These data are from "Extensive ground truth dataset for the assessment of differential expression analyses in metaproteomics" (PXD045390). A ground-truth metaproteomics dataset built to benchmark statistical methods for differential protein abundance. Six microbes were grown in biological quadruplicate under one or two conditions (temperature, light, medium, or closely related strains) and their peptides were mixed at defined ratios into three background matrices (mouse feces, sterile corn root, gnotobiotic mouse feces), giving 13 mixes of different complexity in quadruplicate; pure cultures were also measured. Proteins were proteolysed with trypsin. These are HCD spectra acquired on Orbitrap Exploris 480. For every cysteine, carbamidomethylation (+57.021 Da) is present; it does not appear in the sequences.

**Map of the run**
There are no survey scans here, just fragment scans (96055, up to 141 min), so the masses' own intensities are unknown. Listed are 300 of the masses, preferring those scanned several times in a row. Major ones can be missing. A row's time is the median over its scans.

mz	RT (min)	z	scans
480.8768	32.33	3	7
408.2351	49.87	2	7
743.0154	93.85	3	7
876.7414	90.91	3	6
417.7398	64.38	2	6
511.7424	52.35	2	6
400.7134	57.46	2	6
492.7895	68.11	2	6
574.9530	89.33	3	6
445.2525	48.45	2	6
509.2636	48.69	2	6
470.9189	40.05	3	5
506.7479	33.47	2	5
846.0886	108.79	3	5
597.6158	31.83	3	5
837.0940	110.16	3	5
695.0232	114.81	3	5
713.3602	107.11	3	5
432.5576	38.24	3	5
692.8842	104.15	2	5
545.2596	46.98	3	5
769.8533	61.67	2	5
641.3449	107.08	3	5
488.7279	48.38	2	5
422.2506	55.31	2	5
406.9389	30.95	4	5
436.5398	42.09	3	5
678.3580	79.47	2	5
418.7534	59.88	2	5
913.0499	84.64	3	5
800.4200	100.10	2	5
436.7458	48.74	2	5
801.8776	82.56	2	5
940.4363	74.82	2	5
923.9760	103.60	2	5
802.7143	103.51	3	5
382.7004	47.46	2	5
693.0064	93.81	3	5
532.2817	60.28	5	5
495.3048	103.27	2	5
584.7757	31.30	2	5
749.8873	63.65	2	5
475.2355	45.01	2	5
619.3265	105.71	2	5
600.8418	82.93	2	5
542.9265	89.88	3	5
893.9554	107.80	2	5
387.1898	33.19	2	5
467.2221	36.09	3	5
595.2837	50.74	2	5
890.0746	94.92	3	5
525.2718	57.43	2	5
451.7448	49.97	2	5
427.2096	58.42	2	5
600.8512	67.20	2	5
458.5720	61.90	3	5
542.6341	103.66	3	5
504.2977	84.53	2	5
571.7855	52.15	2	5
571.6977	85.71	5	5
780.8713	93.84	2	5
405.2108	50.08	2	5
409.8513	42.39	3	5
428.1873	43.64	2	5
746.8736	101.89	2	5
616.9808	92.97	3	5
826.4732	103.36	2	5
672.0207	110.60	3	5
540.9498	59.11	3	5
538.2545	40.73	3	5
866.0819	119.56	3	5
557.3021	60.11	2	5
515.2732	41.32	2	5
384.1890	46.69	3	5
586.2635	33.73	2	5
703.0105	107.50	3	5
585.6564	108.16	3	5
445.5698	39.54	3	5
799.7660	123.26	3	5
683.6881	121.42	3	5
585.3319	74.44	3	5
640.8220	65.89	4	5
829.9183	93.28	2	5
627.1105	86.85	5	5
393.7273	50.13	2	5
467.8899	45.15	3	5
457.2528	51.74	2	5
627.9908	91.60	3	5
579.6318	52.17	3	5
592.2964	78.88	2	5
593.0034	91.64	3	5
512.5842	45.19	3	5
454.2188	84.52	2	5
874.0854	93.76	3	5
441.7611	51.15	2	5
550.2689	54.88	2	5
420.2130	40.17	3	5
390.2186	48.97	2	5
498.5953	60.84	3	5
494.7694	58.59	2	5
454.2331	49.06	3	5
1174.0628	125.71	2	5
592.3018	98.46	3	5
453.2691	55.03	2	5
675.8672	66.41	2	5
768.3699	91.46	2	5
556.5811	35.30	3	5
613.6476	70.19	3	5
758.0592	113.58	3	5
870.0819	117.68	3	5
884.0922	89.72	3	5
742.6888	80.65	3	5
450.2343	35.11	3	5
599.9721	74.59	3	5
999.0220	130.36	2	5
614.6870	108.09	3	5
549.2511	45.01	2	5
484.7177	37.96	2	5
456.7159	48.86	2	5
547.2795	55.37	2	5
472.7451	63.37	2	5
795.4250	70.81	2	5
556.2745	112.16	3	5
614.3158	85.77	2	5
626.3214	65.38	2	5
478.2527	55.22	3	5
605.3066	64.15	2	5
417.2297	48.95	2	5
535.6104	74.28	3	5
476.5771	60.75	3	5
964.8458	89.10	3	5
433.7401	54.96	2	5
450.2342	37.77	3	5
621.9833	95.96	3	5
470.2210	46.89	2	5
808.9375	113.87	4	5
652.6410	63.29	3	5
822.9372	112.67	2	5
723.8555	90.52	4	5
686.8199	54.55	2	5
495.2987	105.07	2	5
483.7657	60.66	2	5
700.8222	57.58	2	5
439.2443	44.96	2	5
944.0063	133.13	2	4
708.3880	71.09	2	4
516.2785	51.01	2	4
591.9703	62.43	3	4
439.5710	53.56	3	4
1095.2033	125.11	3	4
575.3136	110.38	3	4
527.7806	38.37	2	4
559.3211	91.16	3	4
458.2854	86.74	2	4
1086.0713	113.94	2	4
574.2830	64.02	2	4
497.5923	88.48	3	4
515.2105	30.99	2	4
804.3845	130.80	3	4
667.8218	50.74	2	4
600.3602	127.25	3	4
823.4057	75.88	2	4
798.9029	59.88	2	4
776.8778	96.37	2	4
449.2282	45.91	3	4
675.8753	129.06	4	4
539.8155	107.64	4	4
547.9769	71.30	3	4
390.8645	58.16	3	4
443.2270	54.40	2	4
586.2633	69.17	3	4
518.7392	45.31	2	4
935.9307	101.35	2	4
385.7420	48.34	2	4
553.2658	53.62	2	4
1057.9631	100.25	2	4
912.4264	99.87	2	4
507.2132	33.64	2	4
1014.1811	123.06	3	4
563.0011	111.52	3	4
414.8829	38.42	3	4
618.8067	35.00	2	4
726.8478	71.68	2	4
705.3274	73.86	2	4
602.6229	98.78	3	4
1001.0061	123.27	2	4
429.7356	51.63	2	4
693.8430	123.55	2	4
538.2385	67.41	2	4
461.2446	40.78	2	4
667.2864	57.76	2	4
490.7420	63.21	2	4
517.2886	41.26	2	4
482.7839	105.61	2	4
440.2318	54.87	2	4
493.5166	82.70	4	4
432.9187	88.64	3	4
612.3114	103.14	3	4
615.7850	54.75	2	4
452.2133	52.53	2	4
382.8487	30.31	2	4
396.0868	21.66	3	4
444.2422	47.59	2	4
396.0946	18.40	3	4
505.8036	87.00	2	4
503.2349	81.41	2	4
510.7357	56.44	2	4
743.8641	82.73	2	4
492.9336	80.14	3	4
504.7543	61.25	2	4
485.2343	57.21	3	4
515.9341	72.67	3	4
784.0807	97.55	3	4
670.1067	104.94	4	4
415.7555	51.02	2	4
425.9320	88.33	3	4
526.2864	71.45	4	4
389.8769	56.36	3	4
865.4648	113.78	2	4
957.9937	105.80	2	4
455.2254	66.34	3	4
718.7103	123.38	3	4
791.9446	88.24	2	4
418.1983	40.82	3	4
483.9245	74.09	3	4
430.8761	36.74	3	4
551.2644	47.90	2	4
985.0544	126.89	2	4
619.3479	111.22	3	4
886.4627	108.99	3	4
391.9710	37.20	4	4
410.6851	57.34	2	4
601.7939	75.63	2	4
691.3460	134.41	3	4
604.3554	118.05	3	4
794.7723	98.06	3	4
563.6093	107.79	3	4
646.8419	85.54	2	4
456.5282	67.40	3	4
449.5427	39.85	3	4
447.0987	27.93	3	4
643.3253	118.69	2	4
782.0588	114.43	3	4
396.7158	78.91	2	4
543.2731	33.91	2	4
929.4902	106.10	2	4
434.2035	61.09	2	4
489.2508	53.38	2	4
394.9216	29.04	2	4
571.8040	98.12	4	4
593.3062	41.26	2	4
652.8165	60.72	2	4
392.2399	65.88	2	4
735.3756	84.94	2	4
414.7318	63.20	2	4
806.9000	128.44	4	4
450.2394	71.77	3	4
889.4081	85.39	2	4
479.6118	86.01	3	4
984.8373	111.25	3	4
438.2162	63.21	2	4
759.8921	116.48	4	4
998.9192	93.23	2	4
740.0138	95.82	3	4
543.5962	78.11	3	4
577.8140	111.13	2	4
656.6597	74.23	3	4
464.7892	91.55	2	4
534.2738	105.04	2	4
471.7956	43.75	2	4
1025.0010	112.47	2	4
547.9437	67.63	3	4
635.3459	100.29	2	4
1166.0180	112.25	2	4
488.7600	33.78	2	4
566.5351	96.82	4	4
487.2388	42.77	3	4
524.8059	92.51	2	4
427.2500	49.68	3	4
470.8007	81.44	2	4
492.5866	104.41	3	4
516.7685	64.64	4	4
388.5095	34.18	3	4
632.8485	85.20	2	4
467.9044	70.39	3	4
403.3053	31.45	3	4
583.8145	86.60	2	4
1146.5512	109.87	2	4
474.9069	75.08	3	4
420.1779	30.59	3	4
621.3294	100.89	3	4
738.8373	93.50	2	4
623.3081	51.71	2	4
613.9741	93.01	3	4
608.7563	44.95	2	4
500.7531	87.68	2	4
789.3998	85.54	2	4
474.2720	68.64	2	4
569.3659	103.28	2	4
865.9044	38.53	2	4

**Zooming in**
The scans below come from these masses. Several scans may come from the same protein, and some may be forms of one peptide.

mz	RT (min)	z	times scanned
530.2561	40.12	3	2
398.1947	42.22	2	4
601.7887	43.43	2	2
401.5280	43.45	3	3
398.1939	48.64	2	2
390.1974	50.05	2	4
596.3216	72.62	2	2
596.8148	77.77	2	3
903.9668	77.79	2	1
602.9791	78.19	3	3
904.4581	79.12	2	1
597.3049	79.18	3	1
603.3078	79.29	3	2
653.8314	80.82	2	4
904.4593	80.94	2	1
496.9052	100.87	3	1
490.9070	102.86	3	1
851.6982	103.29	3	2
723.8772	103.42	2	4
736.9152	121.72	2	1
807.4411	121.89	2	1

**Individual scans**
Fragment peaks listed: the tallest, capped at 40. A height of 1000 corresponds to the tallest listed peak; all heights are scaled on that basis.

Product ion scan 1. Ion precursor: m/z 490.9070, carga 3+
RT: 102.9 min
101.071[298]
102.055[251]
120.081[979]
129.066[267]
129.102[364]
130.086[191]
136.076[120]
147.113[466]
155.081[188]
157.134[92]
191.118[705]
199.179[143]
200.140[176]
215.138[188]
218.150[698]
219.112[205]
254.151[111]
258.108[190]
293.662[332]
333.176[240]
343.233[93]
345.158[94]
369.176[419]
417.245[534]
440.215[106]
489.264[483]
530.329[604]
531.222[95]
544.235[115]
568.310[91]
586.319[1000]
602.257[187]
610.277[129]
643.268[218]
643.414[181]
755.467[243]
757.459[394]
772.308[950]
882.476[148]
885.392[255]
Sequence: AFELSAELPGVDAK, carrying an aluminium ion in place of three protons (+23.958 Da) at an undetermined site (prob. 0.90)
From: Small heat shock protein (hspF, Q1MI33, Rhizobium johnstonii)
Peaks accounted for:
101.071[298] none
102.055[251] imm(E)
120.081[979] imm(F)
129.066[267] none
129.102[364] y1-H2O
130.086[191] y1-NH3
136.076[120] none
147.113[466] y1
155.081[188] PG internal
157.134[92] none
191.118[705] a2
199.179[143] none
200.140[176] y2-H2O
215.138[188] none
218.150[698] y2
219.112[205] b2
254.151[111] PGV internal
258.108[190] none
293.662[332] y6++
333.176[240] y3
343.233[93] none
345.158[94] none
369.176[419] PGVD internal
417.245[534] none
440.215[106] PGVDA internal
489.264[483] y5
530.329[604] none
531.222[95] none
544.235[115] none
568.310[91] y6-H2O
586.319[1000] y6
602.257[187] none
610.277[129] none
643.268[218] none
643.414[181] none
755.467[243] none
757.459[394] none
772.308[950] b7
882.476[148] none
885.392[255] b8

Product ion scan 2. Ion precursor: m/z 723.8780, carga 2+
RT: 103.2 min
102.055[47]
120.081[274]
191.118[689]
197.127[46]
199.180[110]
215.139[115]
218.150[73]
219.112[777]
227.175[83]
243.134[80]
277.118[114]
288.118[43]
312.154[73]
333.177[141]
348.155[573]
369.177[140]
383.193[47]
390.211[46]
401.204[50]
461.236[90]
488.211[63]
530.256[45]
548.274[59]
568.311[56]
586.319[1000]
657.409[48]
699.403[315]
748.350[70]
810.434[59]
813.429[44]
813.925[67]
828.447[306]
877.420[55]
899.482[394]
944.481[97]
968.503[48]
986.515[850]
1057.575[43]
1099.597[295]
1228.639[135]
Relative to scan 1, the neutral mass is about 23.96 Da lighter. The peaks in common include scan 1's b2, y2, y3 and y6. Shifted by that mass: that scan's b7 to 748.350.
Sequence: AFELSAELPGVDAK (prob. 0.99)
From: Small heat shock protein (hspF, Q1MI33, Rhizobium johnstonii)
Peaks accounted for:
102.055[47] imm(E)
120.081[274] imm(F)
191.118[689] a2
197.127[46] none
199.180[110] none
215.139[115] EL-CO internal
218.150[73] y2
219.112[777] b2
227.175[83] none
243.134[80] EL internal
277.118[114] FE internal
288.118[43] SAE internal
312.154[73] none
333.177[141] y3
348.155[573] b3
369.177[140] PGVD internal
383.193[47] none
390.211[46] none
401.204[50] ELSA internal
461.236[90] b4
488.211[63] none
530.256[45] b5-H2O
548.274[59] b5
568.311[56] y6-H2O
586.319[1000] y6
657.409[48] none
699.403[315] y7
748.350[70] b7
810.434[59] y8-H2O
813.429[44] none
813.925[67] none
828.447[306] y8
877.420[55] none
899.482[394] y9
944.481[97] none
968.503[48] y10-H2O
986.515[850] y10
1057.575[43] none
1099.597[295] y11
1228.639[135] y12

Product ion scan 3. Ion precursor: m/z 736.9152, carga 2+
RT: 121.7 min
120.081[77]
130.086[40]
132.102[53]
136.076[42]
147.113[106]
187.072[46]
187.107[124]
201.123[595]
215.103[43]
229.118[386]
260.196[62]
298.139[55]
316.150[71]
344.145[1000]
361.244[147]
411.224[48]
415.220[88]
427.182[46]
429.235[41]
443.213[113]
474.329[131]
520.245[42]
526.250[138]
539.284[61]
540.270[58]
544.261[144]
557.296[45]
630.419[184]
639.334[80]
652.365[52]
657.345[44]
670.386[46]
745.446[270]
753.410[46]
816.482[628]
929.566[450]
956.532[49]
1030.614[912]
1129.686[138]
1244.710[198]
Sequence: DLDVTLADGVLTIK (prob. 0.99)
From: Small heat shock protein (hspF, Q1MI33, Rhizobium johnstonii)
Peaks accounted for:
120.081[77] none
130.086[40] y1-NH3
132.102[53] none
136.076[42] none
147.113[106] y1
187.072[46] AD internal
187.107[124] DV-CO internal
201.123[595] a2
215.103[43] DV internal
229.118[386] b2
260.196[62] y2
298.139[55] none
316.150[71] a3
344.145[1000] b3
361.244[147] y3
411.224[48] none
415.220[88] a4
427.182[46] none
429.235[41] LDVT internal
443.213[113] b4
474.329[131] y4
520.245[42] none
526.250[138] b5-H2O
539.284[61] none
540.270[58] none
544.261[144] b5
557.296[45] none
630.419[184] y6
639.334[80] b6-H2O
652.365[52] none
657.345[44] b6
670.386[46] none
745.446[270] y7
753.410[46] none
816.482[628] y8
929.566[450] y9
956.532[49] none
1030.614[912] y10
1129.686[138] y11
1244.710[198] y12

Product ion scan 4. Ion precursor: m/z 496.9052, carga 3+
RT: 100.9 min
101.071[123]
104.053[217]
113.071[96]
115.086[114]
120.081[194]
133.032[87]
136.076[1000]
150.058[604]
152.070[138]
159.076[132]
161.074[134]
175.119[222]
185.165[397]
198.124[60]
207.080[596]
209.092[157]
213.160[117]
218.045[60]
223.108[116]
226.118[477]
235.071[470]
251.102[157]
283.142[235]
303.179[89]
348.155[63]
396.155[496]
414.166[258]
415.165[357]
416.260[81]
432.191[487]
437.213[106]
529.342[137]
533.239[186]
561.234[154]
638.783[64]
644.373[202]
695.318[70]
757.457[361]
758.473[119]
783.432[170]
Sequence: VLNDFGSPSIFDR, carrying a sodium ion in place of a proton (+21.982 Da) at an undetermined site (prob. 0.25)
From: Small heat shock protein (hspF, Q1MI33, Rhizobium johnstonii), if the peptide is right
Peaks accounted for:
101.071[123] none
104.053[217] none
113.071[96] none
115.086[114] none
120.081[194] imm(F)
133.032[87] none
136.076[1000] none
150.058[604] none
152.070[138] none
159.076[132] none
161.074[134] none
175.119[222] y1
185.165[397] a2
198.124[60] none
207.080[596] none
209.092[157] none
213.160[117] b2
218.045[60] none
223.108[116] none
226.118[477] none
235.071[470] none
251.102[157] none
283.142[235] none
303.179[89] none
348.155[63] none
396.155[496] none
414.166[258] none
415.165[357] none
416.260[81] none
432.191[487] none
437.213[106] y3
529.342[137] none
533.239[186] none
561.234[154] none
638.783[64] y11++
644.373[202] none
695.318[70] y12++
757.457[361] none
758.473[119] none
783.432[170] none

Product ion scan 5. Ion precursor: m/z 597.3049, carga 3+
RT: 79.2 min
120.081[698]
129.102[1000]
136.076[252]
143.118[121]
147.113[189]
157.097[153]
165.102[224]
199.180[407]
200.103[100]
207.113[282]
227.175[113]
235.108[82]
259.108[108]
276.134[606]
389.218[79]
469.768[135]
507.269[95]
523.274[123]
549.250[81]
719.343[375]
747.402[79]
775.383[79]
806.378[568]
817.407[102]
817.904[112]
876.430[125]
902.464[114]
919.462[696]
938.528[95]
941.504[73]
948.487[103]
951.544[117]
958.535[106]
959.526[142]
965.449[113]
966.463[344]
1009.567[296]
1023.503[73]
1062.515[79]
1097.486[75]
Sequence: GVDSEKIEANFSN(-nh3)GVLK (prob. 0.35)
From: Small heat shock protein (hspF, Q1MI33, Rhizobium johnstonii), if the peptide is right
Peaks accounted for:
120.081[698] imm(F)
129.102[1000] a2
136.076[252] none
143.118[121] none
147.113[189] y1
157.097[153] b2
165.102[224] none
199.180[407] none
200.103[100] none
207.113[282] none
227.175[113] none
235.108[82] none
259.108[108] none
276.134[606] none
389.218[79] none
469.768[135] none
507.269[95] none
523.274[123] none
549.250[81] none
719.343[375] none
747.402[79] y7
775.383[79] none
806.378[568] none
817.407[102] y15++
817.904[112] y15++ iso1
876.430[125] none
902.464[114] none
919.462[696] none
938.528[95] none
941.504[73] none
948.487[103] none
951.544[117] none
958.535[106] none
959.526[142] none
965.449[113] none
966.463[344] none
1009.567[296] none
1023.503[73] none
1062.515[79] none
1097.486[75] none

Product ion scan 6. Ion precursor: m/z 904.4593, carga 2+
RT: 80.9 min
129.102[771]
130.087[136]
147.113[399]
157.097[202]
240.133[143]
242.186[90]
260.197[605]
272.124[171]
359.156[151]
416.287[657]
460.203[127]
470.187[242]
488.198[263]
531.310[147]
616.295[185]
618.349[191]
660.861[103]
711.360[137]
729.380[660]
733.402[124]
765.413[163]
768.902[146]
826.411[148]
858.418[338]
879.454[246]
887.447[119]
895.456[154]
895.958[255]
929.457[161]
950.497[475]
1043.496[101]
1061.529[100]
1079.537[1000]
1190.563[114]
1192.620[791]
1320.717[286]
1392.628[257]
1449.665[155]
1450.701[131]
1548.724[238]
Sequence: GVDSEKIEANFSN(deam)GVLK (prob. 0.99)
From: Small heat shock protein (hspF, Q1MI33, Rhizobium johnstonii)
Peaks accounted for:
129.102[771] a2
130.087[136] y1-NH3
147.113[399] y1
157.097[202] b2
240.133[143] none
242.186[90] y2-H2O
260.197[605] y2
272.124[171] b3
359.156[151] b4
416.287[657] y4
460.203[127] a5
470.187[242] b5-H2O
488.198[263] b5
531.310[147] y5
616.295[185] b6
618.349[191] y6
660.861[103] y12++
711.360[137] b7-H2O
729.380[660] b7
733.402[124] none
765.413[163] y7
768.902[146] y14++
826.411[148] y15++
858.418[338] b8
879.454[246] y8
887.447[119] none
895.456[154] parent-H2O++
895.958[255] parent-H2O++ iso1
929.457[161] b9
950.497[475] y9
1043.496[101] b10
1061.529[100] y10-H2O
1079.537[1000] y10
1190.563[114] b11
1192.620[791] y11
1320.717[286] y12
1392.628[257] b13
1449.665[155] none
1450.701[131] none
1548.724[238] b15

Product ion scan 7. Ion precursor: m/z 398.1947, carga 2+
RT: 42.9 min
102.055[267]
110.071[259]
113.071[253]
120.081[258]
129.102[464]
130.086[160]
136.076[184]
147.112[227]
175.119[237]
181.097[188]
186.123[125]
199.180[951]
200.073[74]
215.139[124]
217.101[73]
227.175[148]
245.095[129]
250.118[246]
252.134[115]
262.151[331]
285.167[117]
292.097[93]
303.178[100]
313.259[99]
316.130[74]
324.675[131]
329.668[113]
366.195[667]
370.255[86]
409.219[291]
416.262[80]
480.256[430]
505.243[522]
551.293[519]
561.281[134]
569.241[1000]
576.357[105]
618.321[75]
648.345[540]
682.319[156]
Sequence: M(ox)PAAFSR (prob. 0.99)
From: Small heat shock protein (hspF, Q1MI33, Rhizobium johnstonii)
Peaks accounted for:
102.055[267] none
110.071[259] none
113.071[253] none
120.081[258] imm(F)
129.102[464] none
130.086[160] none
136.076[184] none
147.112[227] none
175.119[237] y1
181.097[188] b2-CH4SO
186.123[125] none
199.180[951] none
200.073[74] none
215.139[124] none
217.101[73] a2
227.175[148] none
245.095[129] b2
250.118[246] none
252.134[115] b3-CH4SO
262.151[331] y2
285.167[117] none
292.097[93] none
303.178[100] none
313.259[99] none
316.130[74] b3
324.675[131] y6++
329.668[113] none
366.195[667] parent-CH4SO++
370.255[86] none
409.219[291] y3
416.262[80] none
480.256[430] y4
505.243[522] none
551.293[519] y5
561.281[134] none
569.241[1000] none
576.357[105] none
618.321[75] none
648.345[540] y6
682.319[156] none

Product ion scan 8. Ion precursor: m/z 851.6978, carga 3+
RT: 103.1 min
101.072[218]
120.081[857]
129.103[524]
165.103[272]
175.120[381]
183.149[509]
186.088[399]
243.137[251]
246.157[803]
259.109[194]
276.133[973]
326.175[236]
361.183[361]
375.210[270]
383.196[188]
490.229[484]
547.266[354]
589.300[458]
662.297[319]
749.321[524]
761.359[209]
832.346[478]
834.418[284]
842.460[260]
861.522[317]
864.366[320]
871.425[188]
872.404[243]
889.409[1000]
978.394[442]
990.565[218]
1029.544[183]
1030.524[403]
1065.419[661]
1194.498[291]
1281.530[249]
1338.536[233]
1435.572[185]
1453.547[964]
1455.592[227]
Sequence: unassigned

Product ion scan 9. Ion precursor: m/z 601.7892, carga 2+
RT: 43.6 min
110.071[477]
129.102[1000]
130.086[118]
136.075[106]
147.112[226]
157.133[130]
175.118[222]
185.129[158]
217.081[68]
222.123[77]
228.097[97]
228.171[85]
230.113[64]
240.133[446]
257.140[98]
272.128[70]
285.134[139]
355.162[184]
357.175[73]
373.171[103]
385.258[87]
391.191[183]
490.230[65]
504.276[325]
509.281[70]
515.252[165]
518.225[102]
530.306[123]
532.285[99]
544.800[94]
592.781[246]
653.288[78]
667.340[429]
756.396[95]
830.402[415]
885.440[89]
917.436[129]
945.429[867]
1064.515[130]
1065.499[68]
Sequence: EKDYYLSER (prob. 0.99)
From: Small heat shock protein (hspF, Q1MI33, Rhizobium johnstonii)
Peaks accounted for:
110.071[477] none
129.102[1000] none
130.086[118] none
136.075[106] imm(Y)
147.112[226] none
157.133[130] none
175.118[222] y1
185.129[158] none
217.081[68] SE internal
222.123[77] none
228.097[97] none
228.171[85] none
230.113[64] none
240.133[446] b2-H2O
257.140[98] none
272.128[70] none
285.134[139] none
355.162[184] b3-H2O
357.175[73] none
373.171[103] b3
385.258[87] none
391.191[183] y3
490.230[65] none
504.276[325] y4
509.281[70] none
515.252[165] none
518.225[102] b4-H2O
530.306[123] none
532.285[99] none
544.800[94] none
592.781[246] parent-H2O++
653.288[78] none
667.340[429] y5
756.396[95] none
830.402[415] y6
885.440[89] none
917.436[129] none
945.429[867] y7
1064.515[130] none
1065.499[68] none

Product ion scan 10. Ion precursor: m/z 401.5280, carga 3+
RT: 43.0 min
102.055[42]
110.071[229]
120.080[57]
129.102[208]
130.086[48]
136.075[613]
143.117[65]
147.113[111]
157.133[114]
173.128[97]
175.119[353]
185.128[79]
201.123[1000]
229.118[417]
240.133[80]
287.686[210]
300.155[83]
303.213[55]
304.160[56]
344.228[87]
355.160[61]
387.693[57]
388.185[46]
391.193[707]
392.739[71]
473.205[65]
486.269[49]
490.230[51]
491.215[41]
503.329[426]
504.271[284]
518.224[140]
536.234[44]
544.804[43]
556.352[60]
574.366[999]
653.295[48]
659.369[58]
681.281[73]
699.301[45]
Same neutral mass as scan 9, in a different charge state. Shared peaks include that scan's y1, y3 and y4.
Sequence: EKDYYLSER (prob. 0.99)
From: Small heat shock protein (hspF, Q1MI33, Rhizobium johnstonii)
Peaks accounted for:
102.055[42] a1
110.071[229] none
120.080[57] none
129.102[208] none
130.086[48] none
136.075[613] imm(Y)
143.117[65] none
147.113[111] none
157.133[114] none
173.128[97] none
175.119[353] y1
185.128[79] none
201.123[1000] none
229.118[417] none
240.133[80] b2-H2O
287.686[210] none
300.155[83] none
303.213[55] none
304.160[56] y2
344.228[87] none
355.160[61] b3-H2O
387.693[57] none
388.185[46] none
391.193[707] y3
392.739[71] none
473.205[65] none
486.269[49] y4-H2O
490.230[51] none
491.215[41] none
503.329[426] none
504.271[284] y4
518.224[140] b4-H2O
536.234[44] b4
544.804[43] none
556.352[60] none
574.366[999] none
653.295[48] none
659.369[58] none
681.281[73] b5-H2O
699.301[45] b5

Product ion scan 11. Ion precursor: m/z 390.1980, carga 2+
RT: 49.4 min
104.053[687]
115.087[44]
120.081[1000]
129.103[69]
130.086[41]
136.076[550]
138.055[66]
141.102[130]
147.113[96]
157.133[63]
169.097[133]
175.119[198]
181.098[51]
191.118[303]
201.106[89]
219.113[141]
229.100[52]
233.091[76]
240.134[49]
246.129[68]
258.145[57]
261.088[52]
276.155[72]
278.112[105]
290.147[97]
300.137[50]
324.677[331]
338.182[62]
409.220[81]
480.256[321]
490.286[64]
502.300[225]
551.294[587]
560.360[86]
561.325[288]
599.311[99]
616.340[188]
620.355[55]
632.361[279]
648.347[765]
Relative to scan 7, the neutral mass is about 15.99 Da lighter. Shared peaks include scan 7's y1, y3, y4, y5, y6 and y6++. Shifted by that mass: that scan's b2 to 229.100, b3 to 300.137.
Sequence: MPAAFSR (prob. 0.99)
From: Small heat shock protein (hspF, Q1MI33, Rhizobium johnstonii)
Peaks accounted for:
104.053[687] imm(M)
115.087[44] none
120.081[1000] imm(F)
129.103[69] none
130.086[41] none
136.076[550] none
138.055[66] none
141.102[130] PA-CO internal
147.113[96] none
157.133[63] none
169.097[133] PA internal
175.119[198] y1
181.098[51] none
191.118[303] AF-CO internal
201.106[89] a2
219.113[141] AF internal
229.100[52] b2
233.091[76] none
240.134[49] PAA internal
246.129[68] none
258.145[57] none
261.088[52] none
276.155[72] none
278.112[105] none
290.147[97] none
300.137[50] b3
324.677[331] y6++
338.182[62] none
409.220[81] y3
480.256[321] y4
490.286[64] none
502.300[225] none
551.294[587] y5
560.360[86] none
561.325[288] none
599.311[99] none
616.340[188] none
620.355[55] none
632.361[279] none
648.347[765] y6

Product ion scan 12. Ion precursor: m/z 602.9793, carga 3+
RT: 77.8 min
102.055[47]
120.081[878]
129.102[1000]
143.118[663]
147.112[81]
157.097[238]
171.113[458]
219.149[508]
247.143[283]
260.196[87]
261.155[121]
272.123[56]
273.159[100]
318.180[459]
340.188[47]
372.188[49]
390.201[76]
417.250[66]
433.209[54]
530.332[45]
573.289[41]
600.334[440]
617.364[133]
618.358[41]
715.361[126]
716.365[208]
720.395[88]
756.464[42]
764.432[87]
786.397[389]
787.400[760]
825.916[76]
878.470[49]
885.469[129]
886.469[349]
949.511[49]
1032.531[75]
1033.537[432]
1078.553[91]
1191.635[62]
Compared with scan 6, this peptide measures about 0.99 Da lighter. The peaks in common include that scan's b2, b3, y1 and y2. Shifted by that mass: scan 6's y5 to 530.332, y6 to 617.364, y7 to 764.432, y8 to 878.470, y9 to 949.511.
Sequence: GVDSEKIEANFSNGVLK (prob. 0.99)
From: Small heat shock protein (hspF, Q1MI33, Rhizobium johnstonii)
Peaks accounted for:
102.055[47] imm(E)
120.081[878] imm(F)
129.102[1000] a2
143.118[663] none
147.112[81] y1
157.097[238] b2
171.113[458] none
219.149[508] none
247.143[283] none
260.196[87] y2
261.155[121] none
272.123[56] b3
273.159[100] none
318.180[459] none
340.188[47] none
372.188[49] none
390.201[76] none
417.250[66] none
433.209[54] none
530.332[45] y5
573.289[41] none
600.334[440] y6-NH3
617.364[133] y6
618.358[41] none
715.361[126] none
716.365[208] none
720.395[88] none
756.464[42] none
764.432[87] y7
786.397[389] none
787.400[760] none
825.916[76] y15++
878.470[49] y8
885.469[129] none
886.469[349] none
949.511[49] y9
1032.531[75] none
1033.537[432] none
1078.553[91] y10
1191.635[62] y11
Looks chimeric with: AVFVADPIENK, 2+, precursor 601.82. Ions: b2 at 171.113, y2 at 261.155, b3 at 318.180, b4 at 417.250, y6 at 715.361, y7 at 786.397, y8 at 885.469, y9 at 1032.531

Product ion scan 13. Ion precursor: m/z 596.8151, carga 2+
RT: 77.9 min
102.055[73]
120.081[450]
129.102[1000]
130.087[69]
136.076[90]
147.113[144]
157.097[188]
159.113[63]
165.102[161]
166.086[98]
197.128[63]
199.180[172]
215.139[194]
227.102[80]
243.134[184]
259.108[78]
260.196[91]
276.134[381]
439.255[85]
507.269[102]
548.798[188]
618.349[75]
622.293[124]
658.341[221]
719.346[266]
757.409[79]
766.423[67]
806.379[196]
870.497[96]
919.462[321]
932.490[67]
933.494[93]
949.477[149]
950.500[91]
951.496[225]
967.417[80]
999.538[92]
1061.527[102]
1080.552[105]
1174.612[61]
Compared with scan 6, this peptide measures about 615.29 Da lighter. Recurring here: scan 6's y1, y2, y6 and y9. Shifted by that mass: scan 6's b8 to 243.134 (b2 here).
Sequence: IEANFSN(deam)GVLK (prob. 0.75)
From: Small heat shock protein (hspF, Q1MI33, Rhizobium johnstonii), if the peptide is right
Peaks accounted for:
102.055[73] imm(E)
120.081[450] imm(F)
129.102[1000] y1-H2O
130.087[69] y1-NH3
136.076[90] none
147.113[144] y1
157.097[188] none
159.113[63] none
165.102[161] none
166.086[98] none
197.128[63] none
199.180[172] none
215.139[194] a2
227.102[80] none
243.134[184] b2
259.108[78] none
260.196[91] y2
276.134[381] none
439.255[85] none
507.269[102] none
548.798[188] none
618.349[75] y6
622.293[124] none
658.341[221] none
719.346[266] none
757.409[79] none
766.423[67] none
806.379[196] none
870.497[96] none
919.462[321] none
932.490[67] y9-H2O
933.494[93] none
949.477[149] none
950.500[91] y9
951.496[225] none
967.417[80] none
999.538[92] none
1061.527[102] y10-H2O
1080.552[105] none
1174.612[61] none

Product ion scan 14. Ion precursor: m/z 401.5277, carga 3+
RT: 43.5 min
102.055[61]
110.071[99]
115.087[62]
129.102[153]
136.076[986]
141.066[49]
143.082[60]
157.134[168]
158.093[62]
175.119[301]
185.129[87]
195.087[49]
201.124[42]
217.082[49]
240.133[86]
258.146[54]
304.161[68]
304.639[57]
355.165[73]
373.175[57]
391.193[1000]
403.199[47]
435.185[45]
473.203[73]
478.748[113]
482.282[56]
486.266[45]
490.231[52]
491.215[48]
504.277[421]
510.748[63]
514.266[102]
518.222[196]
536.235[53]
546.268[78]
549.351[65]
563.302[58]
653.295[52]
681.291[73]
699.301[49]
Same precursor as scan 10 and at about the same time. The peaks in common include that scan's b4, b5, y1, y2, y3 and y4.
Sequence: EKDYYLSER (prob. 0.99)
From: Small heat shock protein (hspF, Q1MI33, Rhizobium johnstonii)
Peaks accounted for:
102.055[61] a1
110.071[99] none
115.087[62] none
129.102[153] none
136.076[986] imm(Y)
141.066[49] none
143.082[60] none
157.134[168] none
158.093[62] y1-NH3
175.119[301] y1
185.129[87] none
195.087[49] none
201.124[42] LS internal
217.082[49] SE internal
240.133[86] b2-H2O
258.146[54] b2
304.161[68] y2
304.639[57] none
355.165[73] b3-H2O
373.175[57] b3
391.193[1000] y3
403.199[47] none
435.185[45] none
473.203[73] none
478.748[113] none
482.282[56] none
486.266[45] y4-H2O
490.231[52] none
491.215[48] none
504.277[421] y4
510.748[63] none
514.266[102] none
518.222[196] b4-H2O
536.235[53] b4
546.268[78] none
549.351[65] none
563.302[58] none
653.295[52] none
681.291[73] b5-H2O
699.301[49] b5

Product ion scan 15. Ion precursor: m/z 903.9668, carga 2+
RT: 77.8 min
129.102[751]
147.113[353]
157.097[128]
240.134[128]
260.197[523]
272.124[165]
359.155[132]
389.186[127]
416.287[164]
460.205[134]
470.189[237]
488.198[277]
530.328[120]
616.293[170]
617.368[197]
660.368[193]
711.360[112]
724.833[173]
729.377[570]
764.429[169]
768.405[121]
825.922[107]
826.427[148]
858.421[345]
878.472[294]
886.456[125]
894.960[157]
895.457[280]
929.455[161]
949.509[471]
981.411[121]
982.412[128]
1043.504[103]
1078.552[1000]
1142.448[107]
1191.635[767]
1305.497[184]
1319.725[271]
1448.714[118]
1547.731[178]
Same neutral mass as scan 12, in a different charge state and at about the same time. The peaks in common include scan 12's y2, y5, y7, y8, y9, y10, y11 and y15++.
Sequence: GVDSEKIEANFSNGVLK (prob. 0.99)
From: Small heat shock protein (hspF, Q1MI33, Rhizobium johnstonii)
Peaks accounted for:
129.102[751] a2
147.113[353] y1
157.097[128] b2
240.134[128] none
260.197[523] y2
272.124[165] b3
359.155[132] b4
389.186[127] none
416.287[164] y4
460.205[134] a5
470.189[237] b5-H2O
488.198[277] b5
530.328[120] y5
616.293[170] b6
617.368[197] none
660.368[193] y12++
711.360[112] b7-H2O
724.833[173] b14++
729.377[570] b7
764.429[169] y7
768.405[121] y14++
825.922[107] y15++
826.427[148] y15++ iso1
858.421[345] b8
878.472[294] y8
886.456[125] none
894.960[157] parent-H2O++
895.457[280] parent-NH3++
929.455[161] b9
949.509[471] y9
981.411[121] none
982.412[128] none
1043.504[103] b10
1078.552[1000] y10
1142.448[107] none
1191.635[767] y11
1305.497[184] none
1319.725[271] y12
1448.714[118] none
1547.731[178] b15

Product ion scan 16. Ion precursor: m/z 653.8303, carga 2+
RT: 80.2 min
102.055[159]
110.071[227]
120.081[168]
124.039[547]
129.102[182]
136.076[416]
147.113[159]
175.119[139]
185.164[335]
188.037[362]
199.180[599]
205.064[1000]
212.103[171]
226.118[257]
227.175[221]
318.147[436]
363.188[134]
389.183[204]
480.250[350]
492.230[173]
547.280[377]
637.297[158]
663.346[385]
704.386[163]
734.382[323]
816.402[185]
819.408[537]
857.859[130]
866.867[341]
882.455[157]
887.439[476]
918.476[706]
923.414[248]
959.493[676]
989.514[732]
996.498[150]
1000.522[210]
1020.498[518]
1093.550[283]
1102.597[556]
Sequence: GM(ox)LAVDLVESEK (prob. 0.99)
From: Small heat shock protein (hspF, Q1MI33, Rhizobium johnstonii)
Peaks accounted for:
102.055[159] imm(E)
110.071[227] none
120.081[168] none
124.039[547] none
129.102[182] y1-H2O
136.076[416] none
147.113[159] y1
175.119[139] none
185.164[335] none
188.037[362] none
199.180[599] none
205.064[1000] b2
212.103[171] none
226.118[257] none
227.175[221] none
318.147[436] b3
363.188[134] y3
389.183[204] b4
480.250[350] none
492.230[173] y4
547.280[377] none
637.297[158] none
663.346[385] none
704.386[163] y6
734.382[323] none
816.402[185] none
819.408[537] y7
857.859[130] none
866.867[341] none
882.455[157] none
887.439[476] none
918.476[706] y8
923.414[248] none
959.493[676] none
989.514[732] y9
996.498[150] none
1000.522[210] none
1020.498[518] none
1093.550[283] none
1102.597[556] y10
Looks chimeric with: IHPGTFYALPQAPQQYK, 3+, precursor 653.67. Ions: y5 at 663.346, y6 at 734.382, b7 at 816.402, b8 at 887.439, y8 at 959.493, b9 at 1000.522

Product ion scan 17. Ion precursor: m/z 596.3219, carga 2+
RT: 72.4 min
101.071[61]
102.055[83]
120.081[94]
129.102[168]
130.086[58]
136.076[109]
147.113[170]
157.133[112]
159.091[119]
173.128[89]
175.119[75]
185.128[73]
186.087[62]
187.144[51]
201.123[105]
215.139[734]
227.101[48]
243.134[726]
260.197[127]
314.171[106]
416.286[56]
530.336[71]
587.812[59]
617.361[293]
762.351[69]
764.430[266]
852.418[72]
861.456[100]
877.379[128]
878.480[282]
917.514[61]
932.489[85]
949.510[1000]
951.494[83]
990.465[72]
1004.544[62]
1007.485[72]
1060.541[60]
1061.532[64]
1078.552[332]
Relative to scan 12, this peptide measures about 615.29 Da lighter. Shared peaks include that scan's y1, y2, y6, y7, y8, y9 and y10.
Sequence: IEANFSNGVLK (prob. 0.99)
From: Small heat shock protein (hspF, Q1MI33, Rhizobium johnstonii)
Peaks accounted for:
101.071[61] none
102.055[83] imm(E)
120.081[94] imm(F)
129.102[168] y1-H2O
130.086[58] y1-NH3
136.076[109] none
147.113[170] y1
157.133[112] none
159.091[119] none
173.128[89] none
175.119[75] none
185.128[73] none
186.087[62] AN internal
187.144[51] none
201.123[105] none
215.139[734] a2
227.101[48] none
243.134[726] b2
260.197[127] y2
314.171[106] b3
416.286[56] y4
530.336[71] none
587.812[59] parent-NH3++
617.361[293] y6
762.351[69] none
764.430[266] y7
852.418[72] none
861.456[100] none
877.379[128] none
878.480[282] y8
917.514[61] none
932.489[85] y9-NH3
949.510[1000] y9
951.494[83] none
990.465[72] none
1004.544[62] none
1007.485[72] none
1060.541[60] y10-H2O
1061.532[64] y10-NH3
1078.552[332] y10

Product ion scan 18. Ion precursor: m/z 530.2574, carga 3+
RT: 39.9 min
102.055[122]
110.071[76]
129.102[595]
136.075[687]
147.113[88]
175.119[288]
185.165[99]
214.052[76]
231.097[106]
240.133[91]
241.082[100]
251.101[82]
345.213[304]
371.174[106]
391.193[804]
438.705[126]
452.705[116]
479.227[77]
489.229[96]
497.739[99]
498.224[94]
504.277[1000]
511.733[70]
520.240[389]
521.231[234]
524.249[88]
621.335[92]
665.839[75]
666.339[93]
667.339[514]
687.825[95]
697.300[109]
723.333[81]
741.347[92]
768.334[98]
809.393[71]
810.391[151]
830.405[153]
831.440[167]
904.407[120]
Compared with scan 9, the neutral mass is about 386.19 Da heavier. Recurring here: scan 9's y1, y3, y4, y5 and y6.
Sequence: EEKEKDYYLSER (prob. 0.99)
From: Small heat shock protein (hspF, Q1MI33, Rhizobium johnstonii)
Peaks accounted for:
102.055[122] a1
110.071[76] none
129.102[595] none
136.075[687] imm(Y)
147.113[88] none
175.119[288] y1
185.165[99] none
214.052[76] none
231.097[106] a2
240.133[91] none
241.082[100] b2-H2O
251.101[82] none
345.213[304] none
371.174[106] b6-H2O++
391.193[804] y3
438.705[126] none
452.705[116] b7-H2O++
479.227[77] none
489.229[96] none
497.739[99] none
498.224[94] b4-H2O
504.277[1000] y4
511.733[70] none
520.240[389] none
521.231[234] none
524.249[88] parent-H2O+++
621.335[92] none
665.839[75] y10++
666.339[93] y10++ iso1
667.339[514] y5
687.825[95] none
697.300[109] none
723.333[81] none
741.347[92] b6-H2O
768.334[98] none
809.393[71] none
810.391[151] none
830.405[153] y6
831.440[167] none
904.407[120] b7-H2O

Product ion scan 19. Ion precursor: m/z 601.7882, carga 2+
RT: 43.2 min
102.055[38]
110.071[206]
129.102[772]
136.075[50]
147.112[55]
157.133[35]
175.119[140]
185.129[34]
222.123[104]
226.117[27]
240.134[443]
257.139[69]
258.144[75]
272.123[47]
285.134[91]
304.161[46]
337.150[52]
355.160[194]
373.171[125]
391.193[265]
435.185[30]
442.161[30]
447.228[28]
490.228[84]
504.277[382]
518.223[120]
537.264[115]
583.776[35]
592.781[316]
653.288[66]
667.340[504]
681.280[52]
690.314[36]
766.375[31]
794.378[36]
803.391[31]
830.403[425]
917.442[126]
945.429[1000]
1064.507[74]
The same neutral mass as scan 10, in a different charge state and at about the same time. Recurring here: scan 10's y1, y2, y3 and y4.
Sequence: EKDYYLSER (prob. 0.99)
From: Small heat shock protein (hspF, Q1MI33, Rhizobium johnstonii)
Peaks accounted for:
102.055[38] a1
110.071[206] none
129.102[772] none
136.075[50] imm(Y)
147.112[55] none
157.133[35] none
175.119[140] y1
185.129[34] none
222.123[104] none
226.117[27] none
240.134[443] b2-H2O
257.139[69] none
258.144[75] b2
272.123[47] none
285.134[91] none
304.161[46] y2
337.150[52] none
355.160[194] b3-H2O
373.171[125] b3
391.193[265] y3
435.185[30] none
442.161[30] DYY internal
447.228[28] none
490.228[84] none
504.277[382] y4
518.223[120] b4-H2O
537.264[115] y8++
583.776[35] none
592.781[316] parent-H2O++
653.288[66] none
667.340[504] y5
681.280[52] b5-H2O
690.314[36] none
766.375[31] none
794.378[36] none
803.391[31] none
830.403[425] y6
917.442[126] none
945.429[1000] y7
1064.507[74] none
Looks chimeric with: HFNIQDAGGSR, 2+, precursor 601.29. Ions: b2 at 285.134, y5 at 447.228, y7 at 690.314, y9 at 917.442, y10 at 1064.507

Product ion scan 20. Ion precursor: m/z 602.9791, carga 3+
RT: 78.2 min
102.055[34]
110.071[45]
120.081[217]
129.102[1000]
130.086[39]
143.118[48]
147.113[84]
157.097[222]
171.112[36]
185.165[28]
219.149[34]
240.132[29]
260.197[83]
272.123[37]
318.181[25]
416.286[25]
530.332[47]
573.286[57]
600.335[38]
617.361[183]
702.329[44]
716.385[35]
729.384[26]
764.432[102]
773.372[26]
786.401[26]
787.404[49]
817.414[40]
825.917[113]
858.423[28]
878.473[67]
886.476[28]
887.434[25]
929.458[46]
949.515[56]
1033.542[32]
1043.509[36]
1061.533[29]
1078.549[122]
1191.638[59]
The same precursor as scan 12 and at about the same time. Recurring here: scan 12's y5, y6, y7, y8, y9, y10, y11 and y15++.
Sequence: GVDSEKIEANFSNGVLK (prob. 0.99)
From: Small heat shock protein (hspF, Q1MI33, Rhizobium johnstonii)
Peaks accounted for:
102.055[34] imm(E)
110.071[45] none
120.081[217] imm(F)
129.102[1000] a2
130.086[39] y1-NH3
143.118[48] none
147.113[84] y1
157.097[222] b2
171.112[36] none
185.165[28] none
219.149[34] none
240.132[29] none
260.197[83] y2
272.123[37] b3
318.181[25] none
416.286[25] y4
530.332[47] y5
573.286[57] none
600.335[38] y6-NH3
617.361[183] y6
702.329[44] none
716.385[35] y13-NH3++
729.384[26] b7
764.432[102] y7
773.372[26] none
786.401[26] none
787.404[49] none
817.414[40] y15-NH3++
825.917[113] y15++
858.423[28] b8
878.473[67] y8
886.476[28] none
887.434[25] none
929.458[46] b9
949.515[56] y9
1033.542[32] none
1043.509[36] b10
1061.533[29] y10-NH3
1078.549[122] y10
1191.638[59] y11

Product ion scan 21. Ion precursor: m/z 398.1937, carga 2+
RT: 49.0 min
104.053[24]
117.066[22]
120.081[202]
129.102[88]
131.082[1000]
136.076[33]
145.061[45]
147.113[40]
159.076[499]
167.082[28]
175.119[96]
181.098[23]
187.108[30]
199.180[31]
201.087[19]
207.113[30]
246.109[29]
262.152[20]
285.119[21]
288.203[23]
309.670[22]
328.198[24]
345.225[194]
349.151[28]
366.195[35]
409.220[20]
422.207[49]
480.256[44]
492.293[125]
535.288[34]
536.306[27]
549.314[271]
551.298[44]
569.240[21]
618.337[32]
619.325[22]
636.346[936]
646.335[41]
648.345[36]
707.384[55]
The same precursor as scan 7, but 6 min later. Shared peaks include scan 7's y1, y2, y3, y4, y5 and y6.
Sequence: M(ox)PAAFSR (prob. 0.90)
From: Small heat shock protein (hspF, Q1MI33, Rhizobium johnstonii)
Peaks accounted for:
104.053[24] imm(M)
117.066[22] none
120.081[202] imm(F)
129.102[88] none
131.082[1000] none
136.076[33] none
145.061[45] none
147.113[40] none
159.076[499] none
167.082[28] none
175.119[96] y1
181.098[23] b2-CH4SO
187.108[30] none
199.180[31] none
201.087[19] none
207.113[30] none
246.109[29] none
262.152[20] y2
285.119[21] none
288.203[23] none
309.670[22] none
328.198[24] none
345.225[194] none
349.151[28] none
366.195[35] parent-CH4SO++
409.220[20] y3
422.207[49] none
480.256[44] y4
492.293[125] none
535.288[34] none
536.306[27] none
549.314[271] none
551.298[44] y5
569.240[21] none
618.337[32] none
619.325[22] none
636.346[936] none
646.335[41] none
648.345[36] y6
707.384[55] none
Looks chimeric with: SASGFGIR, 2+, precursor 397.71. Ions: b2 at 159.076, b3 at 246.109, y2 at 288.203, y3 at 345.225, y4 at 492.293, y5 at 549.314, y6 at 636.346, y7 at 707.384

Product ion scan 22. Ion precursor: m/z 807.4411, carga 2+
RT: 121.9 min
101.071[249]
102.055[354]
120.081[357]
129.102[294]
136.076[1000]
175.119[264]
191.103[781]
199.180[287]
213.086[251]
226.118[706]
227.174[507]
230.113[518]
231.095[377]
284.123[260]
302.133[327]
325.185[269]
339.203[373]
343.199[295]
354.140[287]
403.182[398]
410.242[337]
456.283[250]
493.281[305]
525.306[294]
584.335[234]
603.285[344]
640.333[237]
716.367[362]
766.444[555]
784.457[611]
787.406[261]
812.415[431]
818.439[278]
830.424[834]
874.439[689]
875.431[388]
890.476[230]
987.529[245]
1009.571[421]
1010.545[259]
Sequence: QTLLQSLPQIATETA (prob. 0.95)
From: HTH gntR-type domain-containing protein (RL0522, Q1MLY8, Rhizobium johnstonii)
Peaks accounted for:
101.071[249] a1
102.055[354] imm(E)
120.081[357] none
129.102[294] none
136.076[1000] none
175.119[264] none
191.103[781] y2
199.180[287] LL-CO internal
213.086[251] b2-NH3
226.118[706] PQ internal
227.174[507] LL internal
230.113[518] b2
231.095[377] TE internal
284.123[260] none
302.133[327] y3-H2O
325.185[269] b3-H2O
339.203[373] LPQ internal
343.199[295] b3
354.140[287] none
403.182[398] y4-H2O
410.242[337] PQIA internal
456.283[250] b4
493.281[305] none
525.306[294] none
584.335[234] b5
603.285[344] none
640.333[237] PQIATE internal
716.367[362] none
766.444[555] b7-H2O
784.457[611] b7
787.406[261] none
812.415[431] y8-H2O
818.439[278] none
830.424[834] y8
874.439[689] none
875.431[388] none
890.476[230] none
987.529[245] none
1009.571[421] b9
1010.545[259] none
Looks chimeric with: AKEITAIELTEAYISAIDAANGR, 3+, precursor 807.42. Ions: y1 at 175.119, y6 at 603.285, y7 at 716.367, y8 at 787.406, y9 at 874.439, y10 at 987.529

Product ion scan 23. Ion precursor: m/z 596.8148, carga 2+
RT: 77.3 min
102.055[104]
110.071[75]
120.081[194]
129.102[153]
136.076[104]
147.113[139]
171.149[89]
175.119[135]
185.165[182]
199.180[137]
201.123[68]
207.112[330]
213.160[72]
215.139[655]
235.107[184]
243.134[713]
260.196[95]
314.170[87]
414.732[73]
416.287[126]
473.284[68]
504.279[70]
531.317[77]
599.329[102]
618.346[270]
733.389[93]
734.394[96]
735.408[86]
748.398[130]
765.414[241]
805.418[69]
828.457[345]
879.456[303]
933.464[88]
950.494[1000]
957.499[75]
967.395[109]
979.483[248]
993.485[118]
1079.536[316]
Compared with scan 17, this peptide measures about 0.99 Da heavier. Recurring here: that scan's b2, b3, y1, y2 and y4. Shifted by that mass: scan 17's y6 to 618.346, y7 to 765.414, y8 to 879.456, y9 to 950.494, y10 to 1079.536.
Sequence: IEANFSN(deam)GVLK (prob. 0.99)
From: Small heat shock protein (hspF, Q1MI33, Rhizobium johnstonii)
Peaks accounted for:
102.055[104] imm(E)
110.071[75] none
120.081[194] imm(F)
129.102[153] y1-H2O
136.076[104] none
147.113[139] y1
171.149[89] none
175.119[135] none
185.165[182] VL-CO internal
199.180[137] none
201.123[68] none
207.112[330] FS-CO internal
213.160[72] VL internal
215.139[655] a2
235.107[184] FS internal
243.134[713] b2
260.196[95] y2
314.170[87] b3
414.732[73] none
416.287[126] y4
473.284[68] none
504.279[70] none
531.317[77] y5
599.329[102] none
618.346[270] y6
733.389[93] none
734.394[96] none
735.408[86] none
748.398[130] none
765.414[241] y7
805.418[69] none
828.457[345] none
879.456[303] y8
933.464[88] y9-NH3
950.494[1000] y9
957.499[75] none
967.395[109] none
979.483[248] none
993.485[118] none
1079.536[316] y10

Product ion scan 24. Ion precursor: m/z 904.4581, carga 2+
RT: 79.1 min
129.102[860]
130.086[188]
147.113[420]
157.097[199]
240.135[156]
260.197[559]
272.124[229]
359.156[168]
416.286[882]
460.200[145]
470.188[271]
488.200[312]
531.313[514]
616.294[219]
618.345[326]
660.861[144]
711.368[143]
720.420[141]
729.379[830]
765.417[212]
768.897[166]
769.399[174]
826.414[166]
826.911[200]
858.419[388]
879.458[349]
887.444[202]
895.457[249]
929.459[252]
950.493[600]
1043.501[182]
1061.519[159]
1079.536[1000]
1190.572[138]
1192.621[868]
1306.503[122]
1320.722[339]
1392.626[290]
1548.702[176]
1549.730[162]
The same precursor as scan 6, but 2 min earlier. Shared peaks include that scan's y8, y9, y10, y11, y12, y12++, y14++ and y15++.
Sequence: GVDSEKIEANFSN(deam)GVLK (prob. 0.99)
From: Small heat shock protein (hspF, Q1MI33, Rhizobium johnstonii)
Peaks accounted for:
129.102[860] a2
130.086[188] y1-NH3
147.113[420] y1
157.097[199] b2
240.135[156] none
260.197[559] y2
272.124[229] b3
359.156[168] b4
416.286[882] y4
460.200[145] a5
470.188[271] b5-H2O
488.200[312] b5
531.313[514] y5
616.294[219] b6
618.345[326] y6
660.861[144] y12++
711.368[143] b7-H2O
720.420[141] none
729.379[830] b7
765.417[212] y7
768.897[166] y14++
769.399[174] y14++ iso1
826.414[166] y15++
826.911[200] y15++ iso1
858.419[388] b8
879.458[349] y8
887.444[202] none
895.457[249] parent-H2O++
929.459[252] b9
950.493[600] y9
1043.501[182] b10
1061.519[159] y10-H2O
1079.536[1000] y10
1190.572[138] b11
1192.621[868] y11
1306.503[122] none
1320.722[339] y12
1392.626[290] b13
1548.702[176] none
1549.730[162] none

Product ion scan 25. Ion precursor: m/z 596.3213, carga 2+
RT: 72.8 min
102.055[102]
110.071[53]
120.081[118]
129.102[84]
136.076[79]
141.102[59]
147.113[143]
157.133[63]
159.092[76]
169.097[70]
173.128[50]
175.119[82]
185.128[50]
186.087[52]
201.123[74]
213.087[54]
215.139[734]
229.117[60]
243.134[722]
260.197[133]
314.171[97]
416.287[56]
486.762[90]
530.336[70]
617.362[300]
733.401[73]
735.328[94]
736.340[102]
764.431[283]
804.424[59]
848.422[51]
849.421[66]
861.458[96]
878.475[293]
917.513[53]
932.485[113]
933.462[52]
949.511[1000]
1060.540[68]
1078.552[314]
The same precursor as scan 17 and at about the same time. The peaks in common include scan 17's y1, y2, y4, y6, y7, y8, y9 and y10.
Sequence: IEANFSNGVLK (prob. 0.99)
From: Small heat shock protein (hspF, Q1MI33, Rhizobium johnstonii)
Peaks accounted for:
102.055[102] imm(E)
110.071[53] none
120.081[118] imm(F)
129.102[84] y1-H2O
136.076[79] none
141.102[59] none
147.113[143] y1
157.133[63] none
159.092[76] none
169.097[70] none
173.128[50] none
175.119[82] none
185.128[50] none
186.087[52] AN internal
201.123[74] none
213.087[54] none
215.139[734] a2
229.117[60] none
243.134[722] b2
260.197[133] y2
314.171[97] b3
416.287[56] y4
486.762[90] none
530.336[70] none
617.362[300] y6
733.401[73] none
735.328[94] none
736.340[102] none
764.431[283] y7
804.424[59] none
848.422[51] none
849.421[66] none
861.458[96] none
878.475[293] y8
917.513[53] none
932.485[113] y9-NH3
933.462[52] none
949.511[1000] y9
1060.540[68] y10-H2O
1078.552[314] y10

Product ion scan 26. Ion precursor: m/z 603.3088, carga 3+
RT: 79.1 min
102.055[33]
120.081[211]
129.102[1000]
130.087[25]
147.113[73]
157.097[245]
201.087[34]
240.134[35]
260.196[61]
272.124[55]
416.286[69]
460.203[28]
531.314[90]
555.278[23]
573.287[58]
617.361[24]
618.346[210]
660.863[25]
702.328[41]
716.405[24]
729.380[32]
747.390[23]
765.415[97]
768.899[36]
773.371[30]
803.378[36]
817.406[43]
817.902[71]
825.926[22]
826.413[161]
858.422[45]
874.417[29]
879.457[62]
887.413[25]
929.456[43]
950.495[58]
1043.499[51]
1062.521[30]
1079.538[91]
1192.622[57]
The same neutral mass as scan 6, in a different charge state, but 2 min earlier. The peaks in common include scan 6's y7, y8, y9, y10, y11, y12++, y14++ and y15++.
Sequence: GVDSEKIEANFSN(deam)GVLK (prob. 0.99)
From: Small heat shock protein (hspF, Q1MI33, Rhizobium johnstonii)
Peaks accounted for:
102.055[33] imm(E)
120.081[211] imm(F)
129.102[1000] a2
130.087[25] y1-NH3
147.113[73] y1
157.097[245] b2
201.087[34] EA internal
240.134[35] none
260.196[61] y2
272.124[55] b3
416.286[69] y4
460.203[28] DSEK internal
531.314[90] y5
555.278[23] none
573.287[58] none
617.361[24] none
618.346[210] y6
660.863[25] y12++
702.328[41] none
716.405[24] none
729.380[32] b7
747.390[23] none
765.415[97] y7
768.899[36] y14++
773.371[30] none
803.378[36] none
817.406[43] y15-H2O++
817.902[71] y15-NH3++
825.926[22] none
826.413[161] y15++
858.422[45] b8
874.417[29] none
879.457[62] y8
887.413[25] none
929.456[43] b9
950.495[58] y9
1043.499[51] b10
1062.521[30] none
1079.538[91] y10
1192.622[57] y11

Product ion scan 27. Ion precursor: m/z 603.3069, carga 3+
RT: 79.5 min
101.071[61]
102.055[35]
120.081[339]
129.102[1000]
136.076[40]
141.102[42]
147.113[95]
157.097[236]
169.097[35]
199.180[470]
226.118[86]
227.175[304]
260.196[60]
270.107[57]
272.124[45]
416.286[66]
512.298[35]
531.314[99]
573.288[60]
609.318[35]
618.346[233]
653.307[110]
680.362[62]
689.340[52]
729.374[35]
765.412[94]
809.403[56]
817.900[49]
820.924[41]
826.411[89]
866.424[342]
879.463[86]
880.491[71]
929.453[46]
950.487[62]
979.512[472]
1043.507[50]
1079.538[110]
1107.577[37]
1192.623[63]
The same neutral mass as scan 24, in a different charge state and at about the same time. The peaks in common include that scan's y5, y6, y7, y8, y9, y10, y11 and y15++.
Sequence: GVDSEKIEANFSN(deam)GVLK (prob. 0.99)
From: Small heat shock protein (hspF, Q1MI33, Rhizobium johnstonii)
Peaks accounted for:
101.071[61] none
102.055[35] imm(E)
120.081[339] imm(F)
129.102[1000] a2
136.076[40] none
141.102[42] none
147.113[95] y1
157.097[236] b2
169.097[35] none
199.180[470] none
226.118[86] none
227.175[304] none
260.196[60] y2
270.107[57] none
272.124[45] b3
416.286[66] y4
512.298[35] none
531.314[99] y5
573.288[60] none
609.318[35] none
618.346[233] y6
653.307[110] none
680.362[62] none
689.340[52] none
729.374[35] b7
765.412[94] y7
809.403[56] none
817.900[49] y15-NH3++
820.924[41] none
826.411[89] y15++
866.424[342] none
879.463[86] y8
880.491[71] none
929.453[46] b9
950.487[62] y9
979.512[472] none
1043.507[50] b10
1079.538[110] y10
1107.577[37] none
1192.623[63] y11

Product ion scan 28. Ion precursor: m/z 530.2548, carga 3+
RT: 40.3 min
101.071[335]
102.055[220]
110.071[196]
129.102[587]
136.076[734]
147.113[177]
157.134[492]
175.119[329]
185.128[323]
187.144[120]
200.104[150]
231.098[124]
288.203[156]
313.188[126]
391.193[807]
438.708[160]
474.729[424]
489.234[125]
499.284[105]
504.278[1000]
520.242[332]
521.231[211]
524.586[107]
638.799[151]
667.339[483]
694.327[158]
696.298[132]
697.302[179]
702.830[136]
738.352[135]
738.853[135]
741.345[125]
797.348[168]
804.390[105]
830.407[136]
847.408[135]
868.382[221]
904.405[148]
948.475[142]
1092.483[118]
The same precursor as scan 18 and at about the same time. Shared peaks include scan 18's y1, y3, y4, y5 and y6.
Sequence: EEKEKDYYLSER (prob. 0.90)
From: Small heat shock protein (hspF, Q1MI33, Rhizobium johnstonii)
Peaks accounted for:
101.071[335] none
102.055[220] a1
110.071[196] none
129.102[587] none
136.076[734] imm(Y)
147.113[177] none
157.134[492] none
175.119[329] y1
185.128[323] none
187.144[120] none
200.104[150] none
231.098[124] a2
288.203[156] none
313.188[126] none
391.193[807] y3
438.708[160] none
474.729[424] none
489.234[125] none
499.284[105] none
504.278[1000] y4
520.242[332] none
521.231[211] none
524.586[107] none
638.799[151] none
667.339[483] y5
694.327[158] none
696.298[132] none
697.302[179] none
702.830[136] none
738.352[135] none
738.853[135] none
741.345[125] b6-H2O
797.348[168] none
804.390[105] none
830.407[136] y6
847.408[135] none
868.382[221] none
904.405[148] b7-H2O
948.475[142] none
1092.483[118] none

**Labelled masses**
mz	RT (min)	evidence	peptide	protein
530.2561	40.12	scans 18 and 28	EEKEKDYYLSER	hspF
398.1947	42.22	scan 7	M(ox)PAAFSR	hspF
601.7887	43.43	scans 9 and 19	EKDYYLSER	hspF
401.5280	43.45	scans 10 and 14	EKDYYLSER	hspF
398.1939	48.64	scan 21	M(ox)PAAFSR	hspF
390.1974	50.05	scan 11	MPAAFSR	hspF
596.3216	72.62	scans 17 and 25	IEANFSNGVLK	hspF
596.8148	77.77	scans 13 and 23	IEANFSN(deam)GVLK	hspF
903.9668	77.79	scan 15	GVDSEKIEANFSNGVLK	hspF
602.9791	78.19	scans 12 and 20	GVDSEKIEANFSNGVLK	hspF
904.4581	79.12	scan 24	GVDSEKIEANFSN(deam)GVLK	hspF
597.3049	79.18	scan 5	GVDSEKIEANFSN(-nh3)GVLK (only a guess)	hspF, if the peptide is right
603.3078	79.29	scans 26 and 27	GVDSEKIEANFSN(deam)GVLK	hspF
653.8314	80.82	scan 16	GM(ox)LAVDLVESEK	hspF
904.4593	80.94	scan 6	GVDSEKIEANFSN(deam)GVLK	hspF
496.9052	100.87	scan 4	VLNDFGSPSIFDR, carrying a sodium ion in place of a proton (+21.982 Da) at an undetermined site (only a guess)	hspF, if the peptide is right
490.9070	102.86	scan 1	AFELSAELPGVDAK with an aluminium ion in place of three protons (+23.958 Da) (unlocalised)	hspF
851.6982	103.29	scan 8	unknown	-
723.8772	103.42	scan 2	AFELSAELPGVDAK	hspF
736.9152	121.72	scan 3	DLDVTLADGVLTIK	hspF
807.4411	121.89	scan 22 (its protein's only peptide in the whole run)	QTLLQSLPQIATETA	HTH gntR-type domain-containing protein (Q1MLY8) (rests on one peptide)

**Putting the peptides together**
- Scans 1, 2, 3, 6, 7, 9, 10, 11, 12, 14, 15, 16, 17, 18, 19, 20, 21, 23, 24, 25, 26, 27 and 28: 8 peptides of Small heat shock protein (hspF, Q1MI33, Rhizobium johnstonii). These scans cover residues 75-121, 129-140 and 154-170 of its 191 residues. Scans 4, 5 and 13 may belong here too.